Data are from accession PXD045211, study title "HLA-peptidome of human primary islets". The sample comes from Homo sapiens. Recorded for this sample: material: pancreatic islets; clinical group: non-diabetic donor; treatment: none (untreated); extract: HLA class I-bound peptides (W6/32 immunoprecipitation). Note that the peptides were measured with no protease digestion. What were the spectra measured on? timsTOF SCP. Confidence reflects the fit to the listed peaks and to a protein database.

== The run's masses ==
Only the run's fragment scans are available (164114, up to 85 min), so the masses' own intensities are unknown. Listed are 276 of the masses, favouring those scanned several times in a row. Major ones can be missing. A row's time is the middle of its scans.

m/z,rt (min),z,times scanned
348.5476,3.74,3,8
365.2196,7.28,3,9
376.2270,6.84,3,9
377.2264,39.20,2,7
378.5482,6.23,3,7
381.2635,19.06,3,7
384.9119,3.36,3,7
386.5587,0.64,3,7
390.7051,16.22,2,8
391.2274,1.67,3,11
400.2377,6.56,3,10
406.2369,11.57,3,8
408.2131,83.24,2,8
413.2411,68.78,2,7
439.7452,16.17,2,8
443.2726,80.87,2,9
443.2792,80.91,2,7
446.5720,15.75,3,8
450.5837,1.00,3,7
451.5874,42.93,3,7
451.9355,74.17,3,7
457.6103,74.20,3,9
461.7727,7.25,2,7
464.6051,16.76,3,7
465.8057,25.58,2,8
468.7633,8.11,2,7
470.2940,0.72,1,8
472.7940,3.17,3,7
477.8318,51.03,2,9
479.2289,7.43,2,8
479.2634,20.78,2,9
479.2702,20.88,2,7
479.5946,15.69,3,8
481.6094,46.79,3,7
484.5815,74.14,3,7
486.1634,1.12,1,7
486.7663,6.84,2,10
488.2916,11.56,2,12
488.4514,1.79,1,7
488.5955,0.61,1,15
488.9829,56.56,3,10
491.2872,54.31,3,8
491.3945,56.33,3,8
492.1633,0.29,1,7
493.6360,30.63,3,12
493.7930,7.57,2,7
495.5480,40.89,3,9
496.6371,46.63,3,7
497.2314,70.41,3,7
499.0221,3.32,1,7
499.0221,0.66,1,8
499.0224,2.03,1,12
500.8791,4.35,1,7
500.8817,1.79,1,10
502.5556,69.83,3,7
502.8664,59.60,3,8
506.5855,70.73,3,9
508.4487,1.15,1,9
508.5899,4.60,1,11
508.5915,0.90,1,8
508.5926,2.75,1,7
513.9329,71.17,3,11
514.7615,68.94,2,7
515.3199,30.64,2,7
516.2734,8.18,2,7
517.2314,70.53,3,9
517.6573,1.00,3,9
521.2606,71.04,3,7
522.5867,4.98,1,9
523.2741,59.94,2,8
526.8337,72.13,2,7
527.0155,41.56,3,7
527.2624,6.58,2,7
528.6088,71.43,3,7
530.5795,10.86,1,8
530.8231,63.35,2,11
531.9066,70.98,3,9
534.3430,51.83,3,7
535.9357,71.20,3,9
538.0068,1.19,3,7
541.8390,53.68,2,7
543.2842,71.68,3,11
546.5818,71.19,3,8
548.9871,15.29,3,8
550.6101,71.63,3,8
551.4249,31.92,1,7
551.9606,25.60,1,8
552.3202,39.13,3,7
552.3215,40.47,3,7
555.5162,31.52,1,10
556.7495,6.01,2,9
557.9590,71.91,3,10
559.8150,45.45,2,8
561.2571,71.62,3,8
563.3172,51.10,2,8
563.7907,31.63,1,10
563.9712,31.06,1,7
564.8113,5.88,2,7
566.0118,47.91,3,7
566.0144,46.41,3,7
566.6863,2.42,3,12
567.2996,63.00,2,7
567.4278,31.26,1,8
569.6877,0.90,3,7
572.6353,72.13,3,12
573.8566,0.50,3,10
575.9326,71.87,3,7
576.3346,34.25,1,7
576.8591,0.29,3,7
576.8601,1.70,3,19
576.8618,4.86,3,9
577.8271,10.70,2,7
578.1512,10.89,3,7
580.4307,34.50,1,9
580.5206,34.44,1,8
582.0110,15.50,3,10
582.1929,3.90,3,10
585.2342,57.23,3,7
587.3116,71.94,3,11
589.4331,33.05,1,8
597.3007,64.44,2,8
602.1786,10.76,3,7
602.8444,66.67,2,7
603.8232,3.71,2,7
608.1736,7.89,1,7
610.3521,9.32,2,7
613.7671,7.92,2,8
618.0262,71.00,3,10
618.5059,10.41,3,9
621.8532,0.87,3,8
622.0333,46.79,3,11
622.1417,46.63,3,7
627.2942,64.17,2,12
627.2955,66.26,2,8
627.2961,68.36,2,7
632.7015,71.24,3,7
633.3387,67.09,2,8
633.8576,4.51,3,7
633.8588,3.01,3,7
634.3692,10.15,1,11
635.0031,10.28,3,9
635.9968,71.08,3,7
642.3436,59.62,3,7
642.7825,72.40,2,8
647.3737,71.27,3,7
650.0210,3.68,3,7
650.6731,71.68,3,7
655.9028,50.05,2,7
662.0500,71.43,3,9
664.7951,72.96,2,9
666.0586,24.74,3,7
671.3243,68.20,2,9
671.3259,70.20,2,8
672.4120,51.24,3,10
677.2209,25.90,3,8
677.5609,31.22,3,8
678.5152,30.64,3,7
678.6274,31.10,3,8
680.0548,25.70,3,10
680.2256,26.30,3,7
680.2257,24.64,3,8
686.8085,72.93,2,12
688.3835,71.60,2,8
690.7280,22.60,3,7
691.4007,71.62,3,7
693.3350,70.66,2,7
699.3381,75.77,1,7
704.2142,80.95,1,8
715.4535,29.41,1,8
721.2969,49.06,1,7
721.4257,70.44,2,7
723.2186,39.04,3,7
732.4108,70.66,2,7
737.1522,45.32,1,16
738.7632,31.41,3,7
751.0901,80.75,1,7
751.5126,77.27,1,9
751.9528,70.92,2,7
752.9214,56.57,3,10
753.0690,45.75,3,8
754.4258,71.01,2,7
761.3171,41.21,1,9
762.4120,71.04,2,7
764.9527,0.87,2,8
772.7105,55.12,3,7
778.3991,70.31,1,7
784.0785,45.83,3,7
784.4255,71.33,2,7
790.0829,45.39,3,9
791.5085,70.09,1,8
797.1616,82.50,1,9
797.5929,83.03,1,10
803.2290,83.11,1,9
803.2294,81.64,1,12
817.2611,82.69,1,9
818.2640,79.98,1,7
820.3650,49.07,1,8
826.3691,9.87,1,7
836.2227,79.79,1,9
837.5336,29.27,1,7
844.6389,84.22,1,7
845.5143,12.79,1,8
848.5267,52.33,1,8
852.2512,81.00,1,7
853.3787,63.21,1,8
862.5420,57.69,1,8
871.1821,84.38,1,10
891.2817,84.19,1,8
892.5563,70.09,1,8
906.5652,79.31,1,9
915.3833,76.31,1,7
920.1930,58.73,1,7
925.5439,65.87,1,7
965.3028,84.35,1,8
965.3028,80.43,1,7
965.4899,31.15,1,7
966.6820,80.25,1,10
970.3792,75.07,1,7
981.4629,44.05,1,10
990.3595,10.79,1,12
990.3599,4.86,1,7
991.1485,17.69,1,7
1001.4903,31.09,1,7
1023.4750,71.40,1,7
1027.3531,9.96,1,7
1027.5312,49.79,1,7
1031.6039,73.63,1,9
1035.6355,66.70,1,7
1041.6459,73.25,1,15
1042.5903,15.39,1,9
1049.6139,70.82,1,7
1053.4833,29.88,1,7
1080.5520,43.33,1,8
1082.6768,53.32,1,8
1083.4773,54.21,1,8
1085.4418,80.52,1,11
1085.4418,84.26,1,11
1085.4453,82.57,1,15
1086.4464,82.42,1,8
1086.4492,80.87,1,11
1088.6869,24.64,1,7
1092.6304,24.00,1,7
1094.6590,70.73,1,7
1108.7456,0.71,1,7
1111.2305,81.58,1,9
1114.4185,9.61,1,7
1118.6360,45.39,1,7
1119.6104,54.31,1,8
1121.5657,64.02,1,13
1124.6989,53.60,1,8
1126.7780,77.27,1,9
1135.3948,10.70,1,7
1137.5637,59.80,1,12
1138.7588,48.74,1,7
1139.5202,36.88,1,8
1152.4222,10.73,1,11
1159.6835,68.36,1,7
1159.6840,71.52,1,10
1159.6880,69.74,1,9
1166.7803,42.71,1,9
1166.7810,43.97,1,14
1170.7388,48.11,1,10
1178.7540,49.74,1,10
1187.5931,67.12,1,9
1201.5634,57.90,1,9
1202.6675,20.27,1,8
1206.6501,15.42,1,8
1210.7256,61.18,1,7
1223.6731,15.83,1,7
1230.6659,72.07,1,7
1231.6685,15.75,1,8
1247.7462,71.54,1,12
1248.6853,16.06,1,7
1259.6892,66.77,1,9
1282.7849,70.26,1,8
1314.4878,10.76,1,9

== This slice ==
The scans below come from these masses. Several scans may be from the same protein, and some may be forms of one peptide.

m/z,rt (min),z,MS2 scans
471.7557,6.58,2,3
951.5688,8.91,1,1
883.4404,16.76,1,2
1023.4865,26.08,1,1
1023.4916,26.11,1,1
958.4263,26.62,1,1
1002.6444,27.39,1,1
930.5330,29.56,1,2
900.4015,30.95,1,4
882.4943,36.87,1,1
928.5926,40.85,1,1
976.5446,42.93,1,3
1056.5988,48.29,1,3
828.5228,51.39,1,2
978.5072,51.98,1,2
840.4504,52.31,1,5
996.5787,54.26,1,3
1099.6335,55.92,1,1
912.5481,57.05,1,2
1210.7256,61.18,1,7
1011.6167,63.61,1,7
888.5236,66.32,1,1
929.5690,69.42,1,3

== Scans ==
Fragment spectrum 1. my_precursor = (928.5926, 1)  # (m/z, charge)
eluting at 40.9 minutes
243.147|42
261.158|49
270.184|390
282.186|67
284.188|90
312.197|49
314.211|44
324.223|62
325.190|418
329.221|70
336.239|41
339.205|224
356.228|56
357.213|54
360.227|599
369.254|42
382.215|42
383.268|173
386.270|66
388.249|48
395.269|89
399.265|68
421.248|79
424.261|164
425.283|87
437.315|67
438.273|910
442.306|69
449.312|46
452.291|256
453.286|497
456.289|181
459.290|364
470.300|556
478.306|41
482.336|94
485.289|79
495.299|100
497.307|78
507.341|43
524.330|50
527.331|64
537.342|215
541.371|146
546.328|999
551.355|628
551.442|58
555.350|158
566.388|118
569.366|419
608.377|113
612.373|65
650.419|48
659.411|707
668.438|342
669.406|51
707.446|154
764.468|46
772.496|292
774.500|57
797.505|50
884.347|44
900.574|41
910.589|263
Match: GVLLSVVGGK (confident)
Source protein: Claudin-4 (CLDN4, O14493)
Peak labels:
261.16	y3
360.23	y4
459.29	y5
546.33	y6
659.41	y7
772.50	y8
270.18	b3
383.27	b4
470.30	b5
569.37	b6
668.44	b7
243.15	y3-H2O
452.29	b5-H2O
551.36	b6-H2O
650.42	b7-H2O
707.45	b8-H2O
764.47	b9-H2O
442.31	a5
541.37	a6
910.59	parent-H2O
314.21	internal-LLS
399.27	internal-LSVV

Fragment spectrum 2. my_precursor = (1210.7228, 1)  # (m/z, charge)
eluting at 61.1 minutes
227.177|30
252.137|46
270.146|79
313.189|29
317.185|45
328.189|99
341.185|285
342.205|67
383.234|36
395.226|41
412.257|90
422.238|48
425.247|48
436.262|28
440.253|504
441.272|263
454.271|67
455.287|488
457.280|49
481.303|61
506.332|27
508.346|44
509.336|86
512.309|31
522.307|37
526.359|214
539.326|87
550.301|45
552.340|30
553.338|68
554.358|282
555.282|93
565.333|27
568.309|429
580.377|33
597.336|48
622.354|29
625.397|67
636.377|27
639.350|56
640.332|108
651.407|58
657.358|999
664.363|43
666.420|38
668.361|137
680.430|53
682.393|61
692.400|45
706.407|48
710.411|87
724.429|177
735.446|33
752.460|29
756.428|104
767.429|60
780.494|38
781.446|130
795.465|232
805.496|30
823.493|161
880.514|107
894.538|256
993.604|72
Match: LLLDVPTAAVQA (confident)
Source protein: Gamma-interferon-inducible lysosomal thiol reductase (IFI30, P13284)
Peak labels:
317.19	y3
657.36	y7
756.43	y8
227.18	b2
455.29	b4
554.36	b5
651.41	b6
752.46	b7
823.49	b8
894.54	b9
993.60	b10
639.35	y7-H2O
640.33	y7-NH3
805.50	b8-H2O
526.36	a5
252.14	internal-PTA-H2O
270.15	internal-PTA
328.19	internal-LDV
341.19	internal-PTAA
342.21	internal-LLD
425.25	internal-LDVP
440.25	internal-PTAAV
441.27	internal-LLDV
568.31	internal-PTAAVQ

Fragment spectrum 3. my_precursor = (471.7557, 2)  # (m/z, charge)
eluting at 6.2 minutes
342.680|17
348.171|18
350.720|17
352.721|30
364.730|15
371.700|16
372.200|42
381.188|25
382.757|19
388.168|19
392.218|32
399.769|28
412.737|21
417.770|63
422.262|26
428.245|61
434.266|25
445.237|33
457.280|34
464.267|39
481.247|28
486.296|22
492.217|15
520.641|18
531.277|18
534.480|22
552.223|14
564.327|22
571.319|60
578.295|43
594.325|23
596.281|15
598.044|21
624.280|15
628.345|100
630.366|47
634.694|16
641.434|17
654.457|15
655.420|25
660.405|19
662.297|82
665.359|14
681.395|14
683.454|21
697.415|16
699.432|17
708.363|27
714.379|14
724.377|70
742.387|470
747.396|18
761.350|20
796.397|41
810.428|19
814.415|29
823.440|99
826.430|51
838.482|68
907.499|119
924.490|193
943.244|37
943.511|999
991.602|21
Match: SLNGHSLSK (confident)
Source protein: Synaptojanin-2 (SYNJ2, O15056)
Peak labels:
434.27	y4
571.32	y5
628.35	y6
742.39	y7
371.70	y7^2
428.25	y8^2
372.20	b4
596.28	b6
796.40	b8
724.38	y7-H2O
492.22	b5-NH3

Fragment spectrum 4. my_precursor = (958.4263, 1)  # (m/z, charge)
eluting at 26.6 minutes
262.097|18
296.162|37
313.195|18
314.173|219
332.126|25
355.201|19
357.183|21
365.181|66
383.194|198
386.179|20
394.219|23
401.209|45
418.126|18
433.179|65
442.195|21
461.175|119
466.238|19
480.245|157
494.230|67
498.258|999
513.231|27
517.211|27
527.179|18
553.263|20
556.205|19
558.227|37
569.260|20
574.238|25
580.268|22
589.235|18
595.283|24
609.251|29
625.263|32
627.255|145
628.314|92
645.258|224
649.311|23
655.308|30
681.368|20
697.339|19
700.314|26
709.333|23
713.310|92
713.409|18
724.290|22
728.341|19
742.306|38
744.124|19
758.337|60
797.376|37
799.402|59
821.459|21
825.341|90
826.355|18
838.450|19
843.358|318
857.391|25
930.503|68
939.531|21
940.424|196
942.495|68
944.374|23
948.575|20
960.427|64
Match: AEMEPSPTP (confident)
Source protein: Hairy/enhancer-of-split related with YRPW motif-like protein (HEYL, Q9NQ87)
Peak labels:
314.17	y3
401.21	y4
498.26	y5
758.34	y7
332.13	b3
461.18	b4
558.23	b5
645.26	b6
742.31	b7
843.36	b8
296.16	y3-H2O
383.19	y4-H2O
480.25	y5-H2O
627.26	b6-H2O
724.29	b7-H2O
825.34	b8-H2O
433.18	a4
940.42	parent-H2O
826.36	b8-H2O iso1

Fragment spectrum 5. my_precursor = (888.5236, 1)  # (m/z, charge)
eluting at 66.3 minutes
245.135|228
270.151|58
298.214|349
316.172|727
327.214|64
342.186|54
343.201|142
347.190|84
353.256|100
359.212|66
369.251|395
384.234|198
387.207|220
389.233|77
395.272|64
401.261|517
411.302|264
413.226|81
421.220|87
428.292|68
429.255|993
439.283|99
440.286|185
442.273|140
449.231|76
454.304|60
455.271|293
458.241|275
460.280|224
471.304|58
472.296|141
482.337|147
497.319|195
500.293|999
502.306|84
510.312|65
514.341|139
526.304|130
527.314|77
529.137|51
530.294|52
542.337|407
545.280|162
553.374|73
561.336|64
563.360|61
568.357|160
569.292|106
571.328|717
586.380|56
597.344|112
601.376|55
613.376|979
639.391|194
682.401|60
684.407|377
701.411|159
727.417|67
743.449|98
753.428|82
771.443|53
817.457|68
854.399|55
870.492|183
Match: MLALLAASV (confident)
Source protein: Neuronal pentraxin-2 (NPTX2, P47972)
Peak labels:
347.19	y4
460.28	y5
245.14	b2
316.17	b3
429.26	b4
542.34	b5
613.38	b6
684.41	b7
771.44	b8
442.27	y5-H2O
753.43	b8-H2O
401.26	a4
514.34	a5
743.45	a8
870.49	parent-H2O
298.21	internal-LAL
343.20	internal-LAAS
369.25	internal-ALLA
411.30	internal-LALL

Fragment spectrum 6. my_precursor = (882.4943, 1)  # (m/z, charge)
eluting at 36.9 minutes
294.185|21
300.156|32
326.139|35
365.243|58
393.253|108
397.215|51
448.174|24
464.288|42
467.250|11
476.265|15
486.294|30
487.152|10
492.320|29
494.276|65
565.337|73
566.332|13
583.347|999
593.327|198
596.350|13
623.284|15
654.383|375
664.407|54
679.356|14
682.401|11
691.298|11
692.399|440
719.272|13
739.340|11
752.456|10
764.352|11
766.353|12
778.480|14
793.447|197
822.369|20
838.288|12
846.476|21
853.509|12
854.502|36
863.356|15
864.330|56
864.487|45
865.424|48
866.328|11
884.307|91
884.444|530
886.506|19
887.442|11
Match: VEAPPVVTA (confident)
Source protein: Synaptojanin-2 (SYNJ2, O15056)
Peak labels:
486.29	y5
583.35	y6
654.38	y7
300.16	b3
593.33	b6
692.40	b7
793.45	b8
565.34	y6-H2O
664.41	a7
864.49	parent-H2O
294.19	internal-PPV
393.25	internal-PPVV
566.33	y6-H2O iso1

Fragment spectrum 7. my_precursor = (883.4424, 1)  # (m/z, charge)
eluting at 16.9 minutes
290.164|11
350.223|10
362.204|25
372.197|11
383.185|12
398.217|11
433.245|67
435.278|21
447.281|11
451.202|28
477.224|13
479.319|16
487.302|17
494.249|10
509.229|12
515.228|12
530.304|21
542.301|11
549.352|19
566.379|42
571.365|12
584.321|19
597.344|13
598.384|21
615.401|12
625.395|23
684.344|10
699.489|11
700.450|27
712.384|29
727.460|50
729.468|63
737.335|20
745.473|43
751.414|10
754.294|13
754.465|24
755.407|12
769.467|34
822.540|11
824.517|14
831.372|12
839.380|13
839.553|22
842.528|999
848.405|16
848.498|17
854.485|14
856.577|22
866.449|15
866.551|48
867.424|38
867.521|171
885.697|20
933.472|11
Match: GMYVANTK (probable)
Source protein: E3 ubiquitin-protein ligase UBR4 (UBR4, Q5T4S7)
Peak labels:
362.20	y3
433.25	y4
451.20	b4
737.34	b7

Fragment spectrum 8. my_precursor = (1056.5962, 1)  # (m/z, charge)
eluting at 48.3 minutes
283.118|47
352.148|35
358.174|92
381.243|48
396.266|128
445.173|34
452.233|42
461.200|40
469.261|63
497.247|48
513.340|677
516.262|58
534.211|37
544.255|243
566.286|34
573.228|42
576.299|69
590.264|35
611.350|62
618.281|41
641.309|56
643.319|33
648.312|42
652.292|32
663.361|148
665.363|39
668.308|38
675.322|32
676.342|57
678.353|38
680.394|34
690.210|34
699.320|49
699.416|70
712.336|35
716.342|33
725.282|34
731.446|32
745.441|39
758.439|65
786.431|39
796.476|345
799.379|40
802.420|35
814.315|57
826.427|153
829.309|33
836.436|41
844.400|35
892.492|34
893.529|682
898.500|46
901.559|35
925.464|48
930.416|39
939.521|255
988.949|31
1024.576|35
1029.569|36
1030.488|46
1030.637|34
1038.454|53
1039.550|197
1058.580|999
Match: YPPWPGKIV (confident)
Source protein: Cytokine-like nuclear factor N-PAC (GLYR1, Q49A26)
Peak labels:
513.34	y5
699.42	y6
796.48	y7
893.53	y8
358.17	b3
544.26	b4
641.31	b5
826.43	b7
939.52	b8
516.26	a4
1039.55	parent-NH3
396.27	internal-PGKI
469.26	internal-WPGK
663.36	internal-PPWPGK

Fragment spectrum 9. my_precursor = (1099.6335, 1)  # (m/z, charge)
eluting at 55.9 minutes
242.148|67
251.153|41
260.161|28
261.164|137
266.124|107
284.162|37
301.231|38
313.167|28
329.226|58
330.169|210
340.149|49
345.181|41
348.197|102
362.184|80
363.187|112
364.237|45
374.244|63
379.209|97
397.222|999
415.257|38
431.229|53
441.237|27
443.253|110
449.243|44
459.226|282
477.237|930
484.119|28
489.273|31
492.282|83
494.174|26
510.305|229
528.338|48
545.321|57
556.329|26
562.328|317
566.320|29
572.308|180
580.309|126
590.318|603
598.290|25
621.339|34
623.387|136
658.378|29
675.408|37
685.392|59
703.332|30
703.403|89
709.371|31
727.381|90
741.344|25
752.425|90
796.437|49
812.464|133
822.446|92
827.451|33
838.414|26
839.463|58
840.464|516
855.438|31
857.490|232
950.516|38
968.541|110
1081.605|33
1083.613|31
Match: FISEIIHQL (confident)
Source protein: Tripartite motif-containing protein 2 (TRIM2, Q9C040)
Peak labels:
260.16	y2
397.22	y3
510.31	y4
623.39	y5
752.43	y6
839.46	y7
261.16	b2
348.20	b3
477.24	b4
590.32	b5
703.40	b6
840.46	b7
968.54	b8
242.15	y2-H2O
379.21	y3-H2O
459.23	b4-H2O
572.31	b5-H2O
685.39	b6-H2O
822.45	b7-H2O
950.52	b8-H2O
449.24	a4
562.33	a5
675.41	a6
812.46	a7
1081.61	parent-H2O
251.15	internal-IH
266.12	internal-HQ
330.17	internal-ISE
364.24	internal-IIH
443.25	internal-ISEI

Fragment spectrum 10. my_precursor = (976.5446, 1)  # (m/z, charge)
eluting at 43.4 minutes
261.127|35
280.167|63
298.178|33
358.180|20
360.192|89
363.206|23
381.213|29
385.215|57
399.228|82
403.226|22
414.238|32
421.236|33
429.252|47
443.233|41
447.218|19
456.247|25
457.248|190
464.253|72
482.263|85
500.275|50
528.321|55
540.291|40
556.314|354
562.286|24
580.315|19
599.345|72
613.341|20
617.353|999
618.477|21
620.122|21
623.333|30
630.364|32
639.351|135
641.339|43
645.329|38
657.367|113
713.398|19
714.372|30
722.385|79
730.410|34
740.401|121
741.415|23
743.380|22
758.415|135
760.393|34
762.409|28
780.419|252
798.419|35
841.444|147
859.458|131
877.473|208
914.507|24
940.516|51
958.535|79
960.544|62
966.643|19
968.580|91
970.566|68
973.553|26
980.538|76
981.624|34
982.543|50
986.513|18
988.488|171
Match: VPYPVTTTV (confident)
Source protein: Platelet glycoprotein 4 (CD36, P16671)
Peak labels:
421.24	y4
617.35	y6
780.42	y7
877.47	y8
360.19	b3
457.25	b4
556.31	b5
657.37	b6
758.42	b7
859.46	b8
403.23	y4-H2O
599.35	y6-H2O
762.41	y7-H2O
639.35	b6-H2O
740.40	b7-H2O
841.44	b8-H2O
429.25	a4
528.32	a5
730.41	a7
958.54	parent-H2O
261.13	internal-PY
280.17	internal-PVT-H2O
298.18	internal-PVT
358.18	internal-PYP
399.23	internal-PVTT
500.28	internal-PVTTT
741.42	b7-H2O iso1

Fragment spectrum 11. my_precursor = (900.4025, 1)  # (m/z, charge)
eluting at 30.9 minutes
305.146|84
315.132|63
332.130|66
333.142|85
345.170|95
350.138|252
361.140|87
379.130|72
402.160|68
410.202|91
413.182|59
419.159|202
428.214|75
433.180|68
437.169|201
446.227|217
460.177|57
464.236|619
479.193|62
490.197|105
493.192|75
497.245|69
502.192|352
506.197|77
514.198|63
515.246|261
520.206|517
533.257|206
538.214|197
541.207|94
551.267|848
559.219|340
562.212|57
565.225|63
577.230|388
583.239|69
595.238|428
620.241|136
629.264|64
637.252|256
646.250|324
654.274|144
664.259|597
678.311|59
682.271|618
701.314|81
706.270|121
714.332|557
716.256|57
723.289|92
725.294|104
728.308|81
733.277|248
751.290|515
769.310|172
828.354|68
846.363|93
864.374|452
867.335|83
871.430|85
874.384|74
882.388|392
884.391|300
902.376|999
Match: DAYSTGSSL (confident)
Source protein: Argininosuccinate lyase (ASL, P04424)
Peak labels:
464.24	y5
551.27	y6
714.33	y7
350.14	b3
437.17	b4
538.21	b5
595.24	b6
682.27	b7
769.31	b8
446.23	y5-H2O
533.26	y6-H2O
419.16	b4-H2O
520.21	b5-H2O
577.23	b6-H2O
664.26	b7-H2O
751.29	b8-H2O
654.27	a7
882.39	parent-H2O
333.14	internal-STGS

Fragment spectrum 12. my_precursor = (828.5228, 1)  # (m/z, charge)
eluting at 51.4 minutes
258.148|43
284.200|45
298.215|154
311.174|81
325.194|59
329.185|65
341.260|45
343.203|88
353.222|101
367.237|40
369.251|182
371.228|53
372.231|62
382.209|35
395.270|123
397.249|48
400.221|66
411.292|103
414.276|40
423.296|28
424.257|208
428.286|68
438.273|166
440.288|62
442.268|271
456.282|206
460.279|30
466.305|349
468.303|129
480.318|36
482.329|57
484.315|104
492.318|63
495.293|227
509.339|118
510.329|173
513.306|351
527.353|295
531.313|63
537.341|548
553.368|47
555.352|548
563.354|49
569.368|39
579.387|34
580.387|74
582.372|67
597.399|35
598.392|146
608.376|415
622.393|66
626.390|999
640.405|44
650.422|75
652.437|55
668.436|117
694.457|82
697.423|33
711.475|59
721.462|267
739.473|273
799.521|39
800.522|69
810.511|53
Match: LLAASVALA (probable) / LALASGLLA (unlikely)
Source protein: Neuronal pentraxin-2 (NPTX2, P47972)
Peak labels (best match):
460.28	y5
531.31	y6
298.22	b3
369.25	b4
456.28	b5
555.35	b6
626.39	b7
739.47	b8
442.27	y5-H2O
513.31	y6-H2O
697.42	y8-H2O
438.27	b5-H2O
537.34	b6-H2O
608.38	b7-H2O
721.46	b8-H2O
341.26	a4
428.29	a5
527.35	a6
598.39	a7
711.48	a8
810.51	parent-H2O
258.15	internal-ASV
284.20	internal-VAL
329.19	internal-AASV
343.20	internal-LAAS
371.23	internal-SVAL

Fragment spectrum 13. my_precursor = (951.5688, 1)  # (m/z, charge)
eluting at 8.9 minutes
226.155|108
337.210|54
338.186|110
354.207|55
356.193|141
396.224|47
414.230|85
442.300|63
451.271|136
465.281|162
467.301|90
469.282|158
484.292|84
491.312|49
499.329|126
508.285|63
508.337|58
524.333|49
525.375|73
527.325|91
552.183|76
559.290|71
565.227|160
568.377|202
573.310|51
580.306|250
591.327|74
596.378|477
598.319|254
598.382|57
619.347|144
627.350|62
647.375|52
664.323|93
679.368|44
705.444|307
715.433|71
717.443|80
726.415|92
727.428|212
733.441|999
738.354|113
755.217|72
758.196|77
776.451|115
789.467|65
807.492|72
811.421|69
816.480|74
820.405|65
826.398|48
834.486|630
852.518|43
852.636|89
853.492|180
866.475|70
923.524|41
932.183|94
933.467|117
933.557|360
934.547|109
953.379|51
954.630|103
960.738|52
Match: PKKEIHTV (confident)
Source protein: Serine/threonine-protein phosphatase 2A activator (PTPA, Q15257)
Peak labels:
356.19	y3
469.28	y4
598.32	y5
726.42	y6
226.16	b2
596.38	b5
733.44	b6
834.49	b7
338.19	y3-H2O
451.27	y4-H2O
580.31	y5-H2O
465.28	b4-H2O
715.43	b6-H2O
816.48	b7-H2O
568.38	a5
705.44	a6
933.56	parent-H2O
934.55	parent-NH3
499.33	internal-KKEI
508.29	internal-KEIH

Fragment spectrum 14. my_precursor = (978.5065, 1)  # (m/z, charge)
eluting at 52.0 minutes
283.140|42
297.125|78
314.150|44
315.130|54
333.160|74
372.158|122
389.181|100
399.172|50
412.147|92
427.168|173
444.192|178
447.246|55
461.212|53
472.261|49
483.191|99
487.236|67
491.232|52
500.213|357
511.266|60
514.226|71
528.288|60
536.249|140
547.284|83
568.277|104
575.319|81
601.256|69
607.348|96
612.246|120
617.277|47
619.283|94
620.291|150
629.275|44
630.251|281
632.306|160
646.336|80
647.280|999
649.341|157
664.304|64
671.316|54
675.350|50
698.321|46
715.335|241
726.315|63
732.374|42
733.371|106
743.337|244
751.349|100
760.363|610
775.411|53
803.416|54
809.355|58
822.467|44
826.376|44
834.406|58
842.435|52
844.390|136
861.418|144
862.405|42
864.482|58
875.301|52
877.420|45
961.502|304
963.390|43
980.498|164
Match: DAQGQFLTV (confident)
Source protein: Serine-protein kinase ATM (ATM, Q13315)
Peak labels:
607.35	y5
315.13	b3
372.16	b4
500.21	b5
647.28	b6
760.36	b7
861.42	b8
775.41	y7-NH3
483.19	b5-NH3
629.28	b6-H2O
630.25	b6-NH3
743.34	b7-NH3
844.39	b8-NH3
619.28	a6
732.37	a7
314.15	internal-QGQ
333.16	internal-GQF
461.21	internal-QGQF

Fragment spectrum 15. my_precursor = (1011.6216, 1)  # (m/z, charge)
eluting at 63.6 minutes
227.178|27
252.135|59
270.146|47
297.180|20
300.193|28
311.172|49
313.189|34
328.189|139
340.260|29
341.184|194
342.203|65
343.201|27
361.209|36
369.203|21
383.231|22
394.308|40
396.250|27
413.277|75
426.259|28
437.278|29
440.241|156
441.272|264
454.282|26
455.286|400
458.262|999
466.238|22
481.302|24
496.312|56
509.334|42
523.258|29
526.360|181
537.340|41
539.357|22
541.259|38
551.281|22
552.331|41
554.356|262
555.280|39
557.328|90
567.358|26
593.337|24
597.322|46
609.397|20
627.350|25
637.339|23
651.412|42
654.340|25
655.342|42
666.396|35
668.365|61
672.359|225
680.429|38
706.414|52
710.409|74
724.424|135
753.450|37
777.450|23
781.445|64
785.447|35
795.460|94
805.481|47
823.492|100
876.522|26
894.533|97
Compared with scan 2, this peptide measures about 199.10 Da lighter. The peaks in common include that scan's b2, b4, b5, b6, b8 and b9. Shifted by that mass: that scan's y7 to 458.26 (y5 here), y8 to 557.33 (y6 here).
Match: LLLDVPTAAV (confident)
Source protein: Gamma-interferon-inducible lysosomal thiol reductase (IFI30, P13284)
Peak labels:
361.21	y4
458.26	y5
557.33	y6
672.36	y7
785.45	y8
227.18	b2
340.26	b3
455.29	b4
554.36	b5
651.41	b6
823.49	b8
894.53	b9
343.20	y4-H2O
654.34	y7-H2O
805.48	b8-H2O
876.52	b9-H2O
526.36	a5
252.14	internal-PTA-H2O
270.15	internal-PTA
328.19	internal-LDV
341.18	internal-PTAA
342.20	internal-LLD
441.27	internal-LLDV

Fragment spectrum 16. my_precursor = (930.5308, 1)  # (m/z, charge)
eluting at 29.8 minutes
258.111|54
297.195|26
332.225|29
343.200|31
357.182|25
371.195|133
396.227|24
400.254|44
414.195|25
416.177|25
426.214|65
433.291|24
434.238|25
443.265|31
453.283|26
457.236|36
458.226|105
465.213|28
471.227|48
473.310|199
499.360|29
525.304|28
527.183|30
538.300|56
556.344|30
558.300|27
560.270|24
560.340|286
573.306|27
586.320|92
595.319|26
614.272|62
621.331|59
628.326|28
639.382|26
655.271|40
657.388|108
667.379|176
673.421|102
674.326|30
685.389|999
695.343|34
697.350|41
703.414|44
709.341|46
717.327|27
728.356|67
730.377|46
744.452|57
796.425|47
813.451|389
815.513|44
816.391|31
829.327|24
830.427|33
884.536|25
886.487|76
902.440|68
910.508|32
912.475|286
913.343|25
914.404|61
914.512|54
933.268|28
Match: DAAISKVQV (confident)
Source protein: E3 ubiquitin-protein ligase UBR4 (UBR4, Q5T4S7)
Peak labels:
473.31	y4
560.34	y5
673.42	y6
744.45	y7
815.51	y8
258.11	b3
371.20	b4
458.23	b5
586.32	b6
685.39	b7
813.45	b8
667.38	b7-H2O
796.43	b8-NH3
343.20	a4
657.39	a7
400.25	internal-AISK
443.27	internal-SKVQ

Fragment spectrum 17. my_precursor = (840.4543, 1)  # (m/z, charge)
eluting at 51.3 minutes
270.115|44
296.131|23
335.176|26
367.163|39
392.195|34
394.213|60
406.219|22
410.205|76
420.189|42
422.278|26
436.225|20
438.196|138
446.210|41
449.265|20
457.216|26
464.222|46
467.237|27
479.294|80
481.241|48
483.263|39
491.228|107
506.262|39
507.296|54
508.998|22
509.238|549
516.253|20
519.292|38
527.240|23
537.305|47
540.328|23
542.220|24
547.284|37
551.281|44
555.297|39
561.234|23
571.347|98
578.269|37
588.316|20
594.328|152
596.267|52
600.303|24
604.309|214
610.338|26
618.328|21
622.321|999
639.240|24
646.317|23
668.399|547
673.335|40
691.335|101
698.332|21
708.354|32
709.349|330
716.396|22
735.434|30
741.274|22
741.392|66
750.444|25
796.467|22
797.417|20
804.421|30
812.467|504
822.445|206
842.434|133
Match: DGPPAALSI (confident)
Source protein: E3 ubiquitin-protein ligase UBR4 (UBR4, Q5T4S7)
Peak labels:
571.35	y6
668.40	y7
367.16	b4
438.20	b5
509.24	b6
622.32	b7
709.35	b8
420.19	b5-H2O
491.23	b6-H2O
604.31	b7-H2O
691.34	b8-H2O
410.21	a5
481.24	a6
594.33	a7
822.45	parent-H2O
537.31	internal-PPAALS

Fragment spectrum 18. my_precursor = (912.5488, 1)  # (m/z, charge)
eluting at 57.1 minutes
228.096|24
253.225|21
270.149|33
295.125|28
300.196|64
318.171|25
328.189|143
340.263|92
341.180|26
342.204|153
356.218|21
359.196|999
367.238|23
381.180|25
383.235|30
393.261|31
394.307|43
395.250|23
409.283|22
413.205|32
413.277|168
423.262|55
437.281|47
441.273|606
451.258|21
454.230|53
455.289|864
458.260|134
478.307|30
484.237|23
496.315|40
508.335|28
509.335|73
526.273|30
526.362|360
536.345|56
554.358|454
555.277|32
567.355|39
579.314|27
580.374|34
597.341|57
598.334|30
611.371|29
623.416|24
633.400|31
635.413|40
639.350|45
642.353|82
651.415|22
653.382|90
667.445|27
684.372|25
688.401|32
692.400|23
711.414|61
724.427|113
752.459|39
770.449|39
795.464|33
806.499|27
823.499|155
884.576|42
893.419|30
Relative to scan 15, the neutral mass is about 99.07 Da lighter. Recurring here: scan 15's b3, b4, b5, b6 and b8. Shifted by that mass: scan 15's y5 to 359.20 (y4 here), y6 to 458.26 (y5 here).
Match: LLLDVPTAA (confident)
Source protein: Gamma-interferon-inducible lysosomal thiol reductase (IFI30, P13284)
Peak labels:
359.20	y4
458.26	y5
340.26	b3
455.29	b4
554.36	b5
651.42	b6
752.46	b7
823.50	b8
341.18	y4-H2O
555.28	y6-H2O
437.28	b4-H2O
536.35	b5-H2O
633.40	b6-H2O
526.36	a5
623.42	a6
270.15	internal-PTA
328.19	internal-LDV
342.20	internal-LLD
413.21	internal-DVPT
441.27	internal-LLDV

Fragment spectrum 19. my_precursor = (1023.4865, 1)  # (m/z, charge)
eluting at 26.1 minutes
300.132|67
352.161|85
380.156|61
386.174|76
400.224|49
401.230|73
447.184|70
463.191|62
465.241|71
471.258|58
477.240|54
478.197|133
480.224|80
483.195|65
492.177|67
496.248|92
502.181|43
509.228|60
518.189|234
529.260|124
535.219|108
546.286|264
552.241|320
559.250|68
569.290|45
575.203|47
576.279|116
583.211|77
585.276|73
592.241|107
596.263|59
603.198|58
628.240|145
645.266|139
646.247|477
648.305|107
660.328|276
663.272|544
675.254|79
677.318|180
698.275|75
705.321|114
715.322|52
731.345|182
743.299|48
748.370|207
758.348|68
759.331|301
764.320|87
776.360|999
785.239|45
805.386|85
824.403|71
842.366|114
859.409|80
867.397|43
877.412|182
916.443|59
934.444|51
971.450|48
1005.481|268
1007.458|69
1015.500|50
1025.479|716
Match: AEYNGQITGA (confident)
Source protein: Nuclear receptor subfamily 2 group C member 2 (NR2C2, P49116)
Peak labels:
546.29	y6
660.33	y7
478.20	b4
535.22	b5
663.27	b6
776.36	b7
877.41	b8
934.44	b9
471.26	y5-H2O
529.26	y6-NH3
805.39	y8-H2O
518.19	b5-NH3
645.27	b6-H2O
646.25	b6-NH3
758.35	b7-H2O
759.33	b7-NH3
859.41	b8-H2O
916.44	b9-H2O
748.37	a7
1005.48	parent-H2O
300.13	internal-NGQ
400.22	internal-GQIT
463.19	internal-YNGQ

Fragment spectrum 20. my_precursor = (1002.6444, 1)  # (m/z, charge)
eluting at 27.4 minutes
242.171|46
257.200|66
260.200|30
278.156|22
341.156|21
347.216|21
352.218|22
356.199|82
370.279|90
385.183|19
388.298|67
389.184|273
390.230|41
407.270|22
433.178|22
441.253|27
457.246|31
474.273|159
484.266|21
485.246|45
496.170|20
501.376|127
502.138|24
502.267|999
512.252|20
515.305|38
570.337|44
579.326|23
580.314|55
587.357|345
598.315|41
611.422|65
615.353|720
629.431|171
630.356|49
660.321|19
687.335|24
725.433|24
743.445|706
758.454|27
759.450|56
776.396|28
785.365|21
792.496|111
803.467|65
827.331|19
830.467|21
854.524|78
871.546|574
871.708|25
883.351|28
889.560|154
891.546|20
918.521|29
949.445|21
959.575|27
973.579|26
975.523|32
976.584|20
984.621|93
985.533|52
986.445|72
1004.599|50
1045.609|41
Match: LPYQIKKI (confident)
Source protein: E3 ubiquitin-protein ligase UBR4 (UBR4, Q5T4S7)
Peak labels:
260.20	y2
388.30	y3
501.38	y4
629.43	y5
792.50	y6
889.56	y7
502.27	b4
615.35	b5
743.45	b6
871.55	b7
370.28	y3-H2O
484.27	b4-H2O
485.25	b4-NH3
598.32	b5-NH3
725.43	b6-H2O
854.52	b7-NH3
474.27	a4
587.36	a5
984.62	parent-H2O
257.20	internal-KK
389.18	internal-PYQ
630.36	internal-PYQIK
758.45	internal-PYQIKK

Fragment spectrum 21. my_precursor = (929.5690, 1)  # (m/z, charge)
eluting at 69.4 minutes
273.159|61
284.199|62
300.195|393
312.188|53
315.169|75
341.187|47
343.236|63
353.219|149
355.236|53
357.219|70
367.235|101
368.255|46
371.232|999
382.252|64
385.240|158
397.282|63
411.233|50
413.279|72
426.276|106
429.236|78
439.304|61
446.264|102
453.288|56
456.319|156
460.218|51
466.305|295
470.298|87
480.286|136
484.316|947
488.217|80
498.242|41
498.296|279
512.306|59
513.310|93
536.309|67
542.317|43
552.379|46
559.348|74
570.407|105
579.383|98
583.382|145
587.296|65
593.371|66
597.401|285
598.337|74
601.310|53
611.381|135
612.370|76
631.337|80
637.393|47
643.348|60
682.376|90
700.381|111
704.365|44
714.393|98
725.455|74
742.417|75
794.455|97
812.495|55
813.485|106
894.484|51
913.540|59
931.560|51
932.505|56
Match: SLVAILQSV (confident)
Source protein: Interferon alpha-inducible protein 27-like protein 1 (IFI27L1, Q96BM0)
Peak labels:
446.26	y4
559.35	y5
300.20	b3
371.23	b4
484.32	b5
597.40	b6
725.46	b7
812.50	b8
315.17	y3-H2O
429.24	y4-NH3
542.32	y5-NH3
612.37	y6-H2O
353.22	b4-H2O
466.31	b5-H2O
343.24	a4
456.32	a5
284.20	internal-LVA
355.24	internal-ILQ
397.28	internal-LVAI
426.28	internal-AILQ

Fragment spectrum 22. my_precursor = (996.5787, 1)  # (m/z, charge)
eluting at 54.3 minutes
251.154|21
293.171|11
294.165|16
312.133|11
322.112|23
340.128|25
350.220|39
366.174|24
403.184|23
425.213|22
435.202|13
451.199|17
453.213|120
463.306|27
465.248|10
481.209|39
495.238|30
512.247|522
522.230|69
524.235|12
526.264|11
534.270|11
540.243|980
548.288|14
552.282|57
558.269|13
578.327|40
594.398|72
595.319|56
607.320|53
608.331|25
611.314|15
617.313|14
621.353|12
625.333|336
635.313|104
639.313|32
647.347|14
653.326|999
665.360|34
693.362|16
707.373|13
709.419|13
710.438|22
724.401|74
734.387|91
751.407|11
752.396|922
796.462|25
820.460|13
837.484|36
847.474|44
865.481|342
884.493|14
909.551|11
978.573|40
Match: SLSDHIVLL (confident)
Source protein: Integrin alpha-3 (ITGA3, P26006)
Peak labels:
594.40	y5
709.42	y6
796.46	y7
909.55	y8
403.18	b4
540.24	b5
653.33	b6
752.40	b7
865.48	b8
522.23	b5-H2O
635.31	b6-H2O
734.39	b7-H2O
847.47	b8-H2O
512.25	a5
625.33	a6
724.40	a7
837.48	a8
978.57	parent-H2O
251.15	internal-HI
322.11	internal-SDH-H2O
340.13	internal-SDH
350.22	internal-HIV
366.17	internal-DHI
453.21	internal-LSDH
463.31	internal-HIVL
465.25	internal-DHIV

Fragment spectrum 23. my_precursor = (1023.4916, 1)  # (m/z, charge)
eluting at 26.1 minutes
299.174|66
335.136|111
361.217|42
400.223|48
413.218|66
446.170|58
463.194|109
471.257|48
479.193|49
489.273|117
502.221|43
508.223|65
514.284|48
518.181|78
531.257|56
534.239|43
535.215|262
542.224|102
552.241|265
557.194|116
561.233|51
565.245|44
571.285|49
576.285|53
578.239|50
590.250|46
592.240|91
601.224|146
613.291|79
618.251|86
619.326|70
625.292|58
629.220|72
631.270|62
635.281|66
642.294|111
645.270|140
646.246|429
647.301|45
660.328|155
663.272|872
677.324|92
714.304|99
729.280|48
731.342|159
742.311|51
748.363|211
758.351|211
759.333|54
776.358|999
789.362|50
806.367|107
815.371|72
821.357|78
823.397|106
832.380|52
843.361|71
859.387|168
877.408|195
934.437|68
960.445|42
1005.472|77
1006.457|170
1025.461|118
The same precursor as scan 19 and at about the same time. Recurring here: that scan's b5, b6, b7, b8, b9 and y7.
Match: AEYNGQITGA (confident)
Source protein: Nuclear receptor subfamily 2 group C member 2 (NR2C2, P49116)
Peak labels:
361.22	y4
489.27	y5
660.33	y7
823.40	y8
535.22	b5
663.27	b6
776.36	b7
877.41	b8
934.44	b9
471.26	y5-H2O
806.37	y8-NH3
518.18	b5-NH3
645.27	b6-H2O
646.25	b6-NH3
758.35	b7-H2O
759.33	b7-NH3
859.39	b8-H2O
635.28	a6
748.36	a7
1005.47	parent-H2O
1006.46	parent-NH3
299.17	internal-GQI
335.14	internal-YNG
400.22	internal-GQIT
413.22	internal-NGQI
463.19	internal-YNGQ

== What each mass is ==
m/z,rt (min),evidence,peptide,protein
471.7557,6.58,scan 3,SLNGHSLSK,SYNJ2
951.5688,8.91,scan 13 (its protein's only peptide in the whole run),PKKEIHTV,PTPA (rests on one peptide)
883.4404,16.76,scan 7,GMYVANTK,UBR4
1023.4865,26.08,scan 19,AEYNGQITGA,NR2C2
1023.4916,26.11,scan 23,AEYNGQITGA,NR2C2
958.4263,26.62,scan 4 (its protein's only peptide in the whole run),AEMEPSPTP,HEYL (rests on one peptide)
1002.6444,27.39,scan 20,LPYQIKKI,UBR4
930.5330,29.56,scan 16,DAAISKVQV,UBR4
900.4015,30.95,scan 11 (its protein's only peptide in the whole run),DAYSTGSSL,ASL (rests on one peptide)
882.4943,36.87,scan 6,VEAPPVVTA,SYNJ2
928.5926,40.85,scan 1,GVLLSVVGGK,CLDN4
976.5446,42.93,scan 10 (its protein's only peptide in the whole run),VPYPVTTTV,CD36 (rests on one peptide)
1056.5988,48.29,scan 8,YPPWPGKIV,GLYR1
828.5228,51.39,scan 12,LLAASVALA,NPTX2
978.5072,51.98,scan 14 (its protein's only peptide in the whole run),DAQGQFLTV,ATM (rests on one peptide)
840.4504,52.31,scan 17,DGPPAALSI,UBR4
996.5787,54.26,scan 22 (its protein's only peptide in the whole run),SLSDHIVLL,ITGA3 (rests on one peptide)
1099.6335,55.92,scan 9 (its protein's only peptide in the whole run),FISEIIHQL,TRIM2 (rests on one peptide)
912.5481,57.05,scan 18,LLLDVPTAA,IFI30
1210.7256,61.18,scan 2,LLLDVPTAAVQA,IFI30
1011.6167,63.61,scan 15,LLLDVPTAAV,IFI30
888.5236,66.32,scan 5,MLALLAASV,NPTX2
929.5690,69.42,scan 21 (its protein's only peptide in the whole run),SLVAILQSV,IFI27L1 (rests on one peptide)

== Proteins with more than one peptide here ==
- Scans 2, 15 and 18: 3 peptides of Gamma-interferon-inducible lysosomal thiol reductase (IFI30, P13284). These scans cover residues 15-26 of its 250 residues.
- Scans 3 and 6: 2 peptides of Synaptojanin-2 (SYNJ2, O15056). These scans cover residues 432-440 and 1272-1280 of its 1496 residues.
- Scans 5 and 12: 2 peptides of Neuronal pentraxin-2 (NPTX2, P47972). These scans cover residues 1-12 of its 431 residues.
- Scans 7, 16, 17 and 20: 4 peptides of E3 ubiquitin-protein ligase UBR4 (UBR4, Q5T4S7). These scans cover residues 503-511, 1125-1133, 2325-2332 and 3167-3174 of its 5183 residues.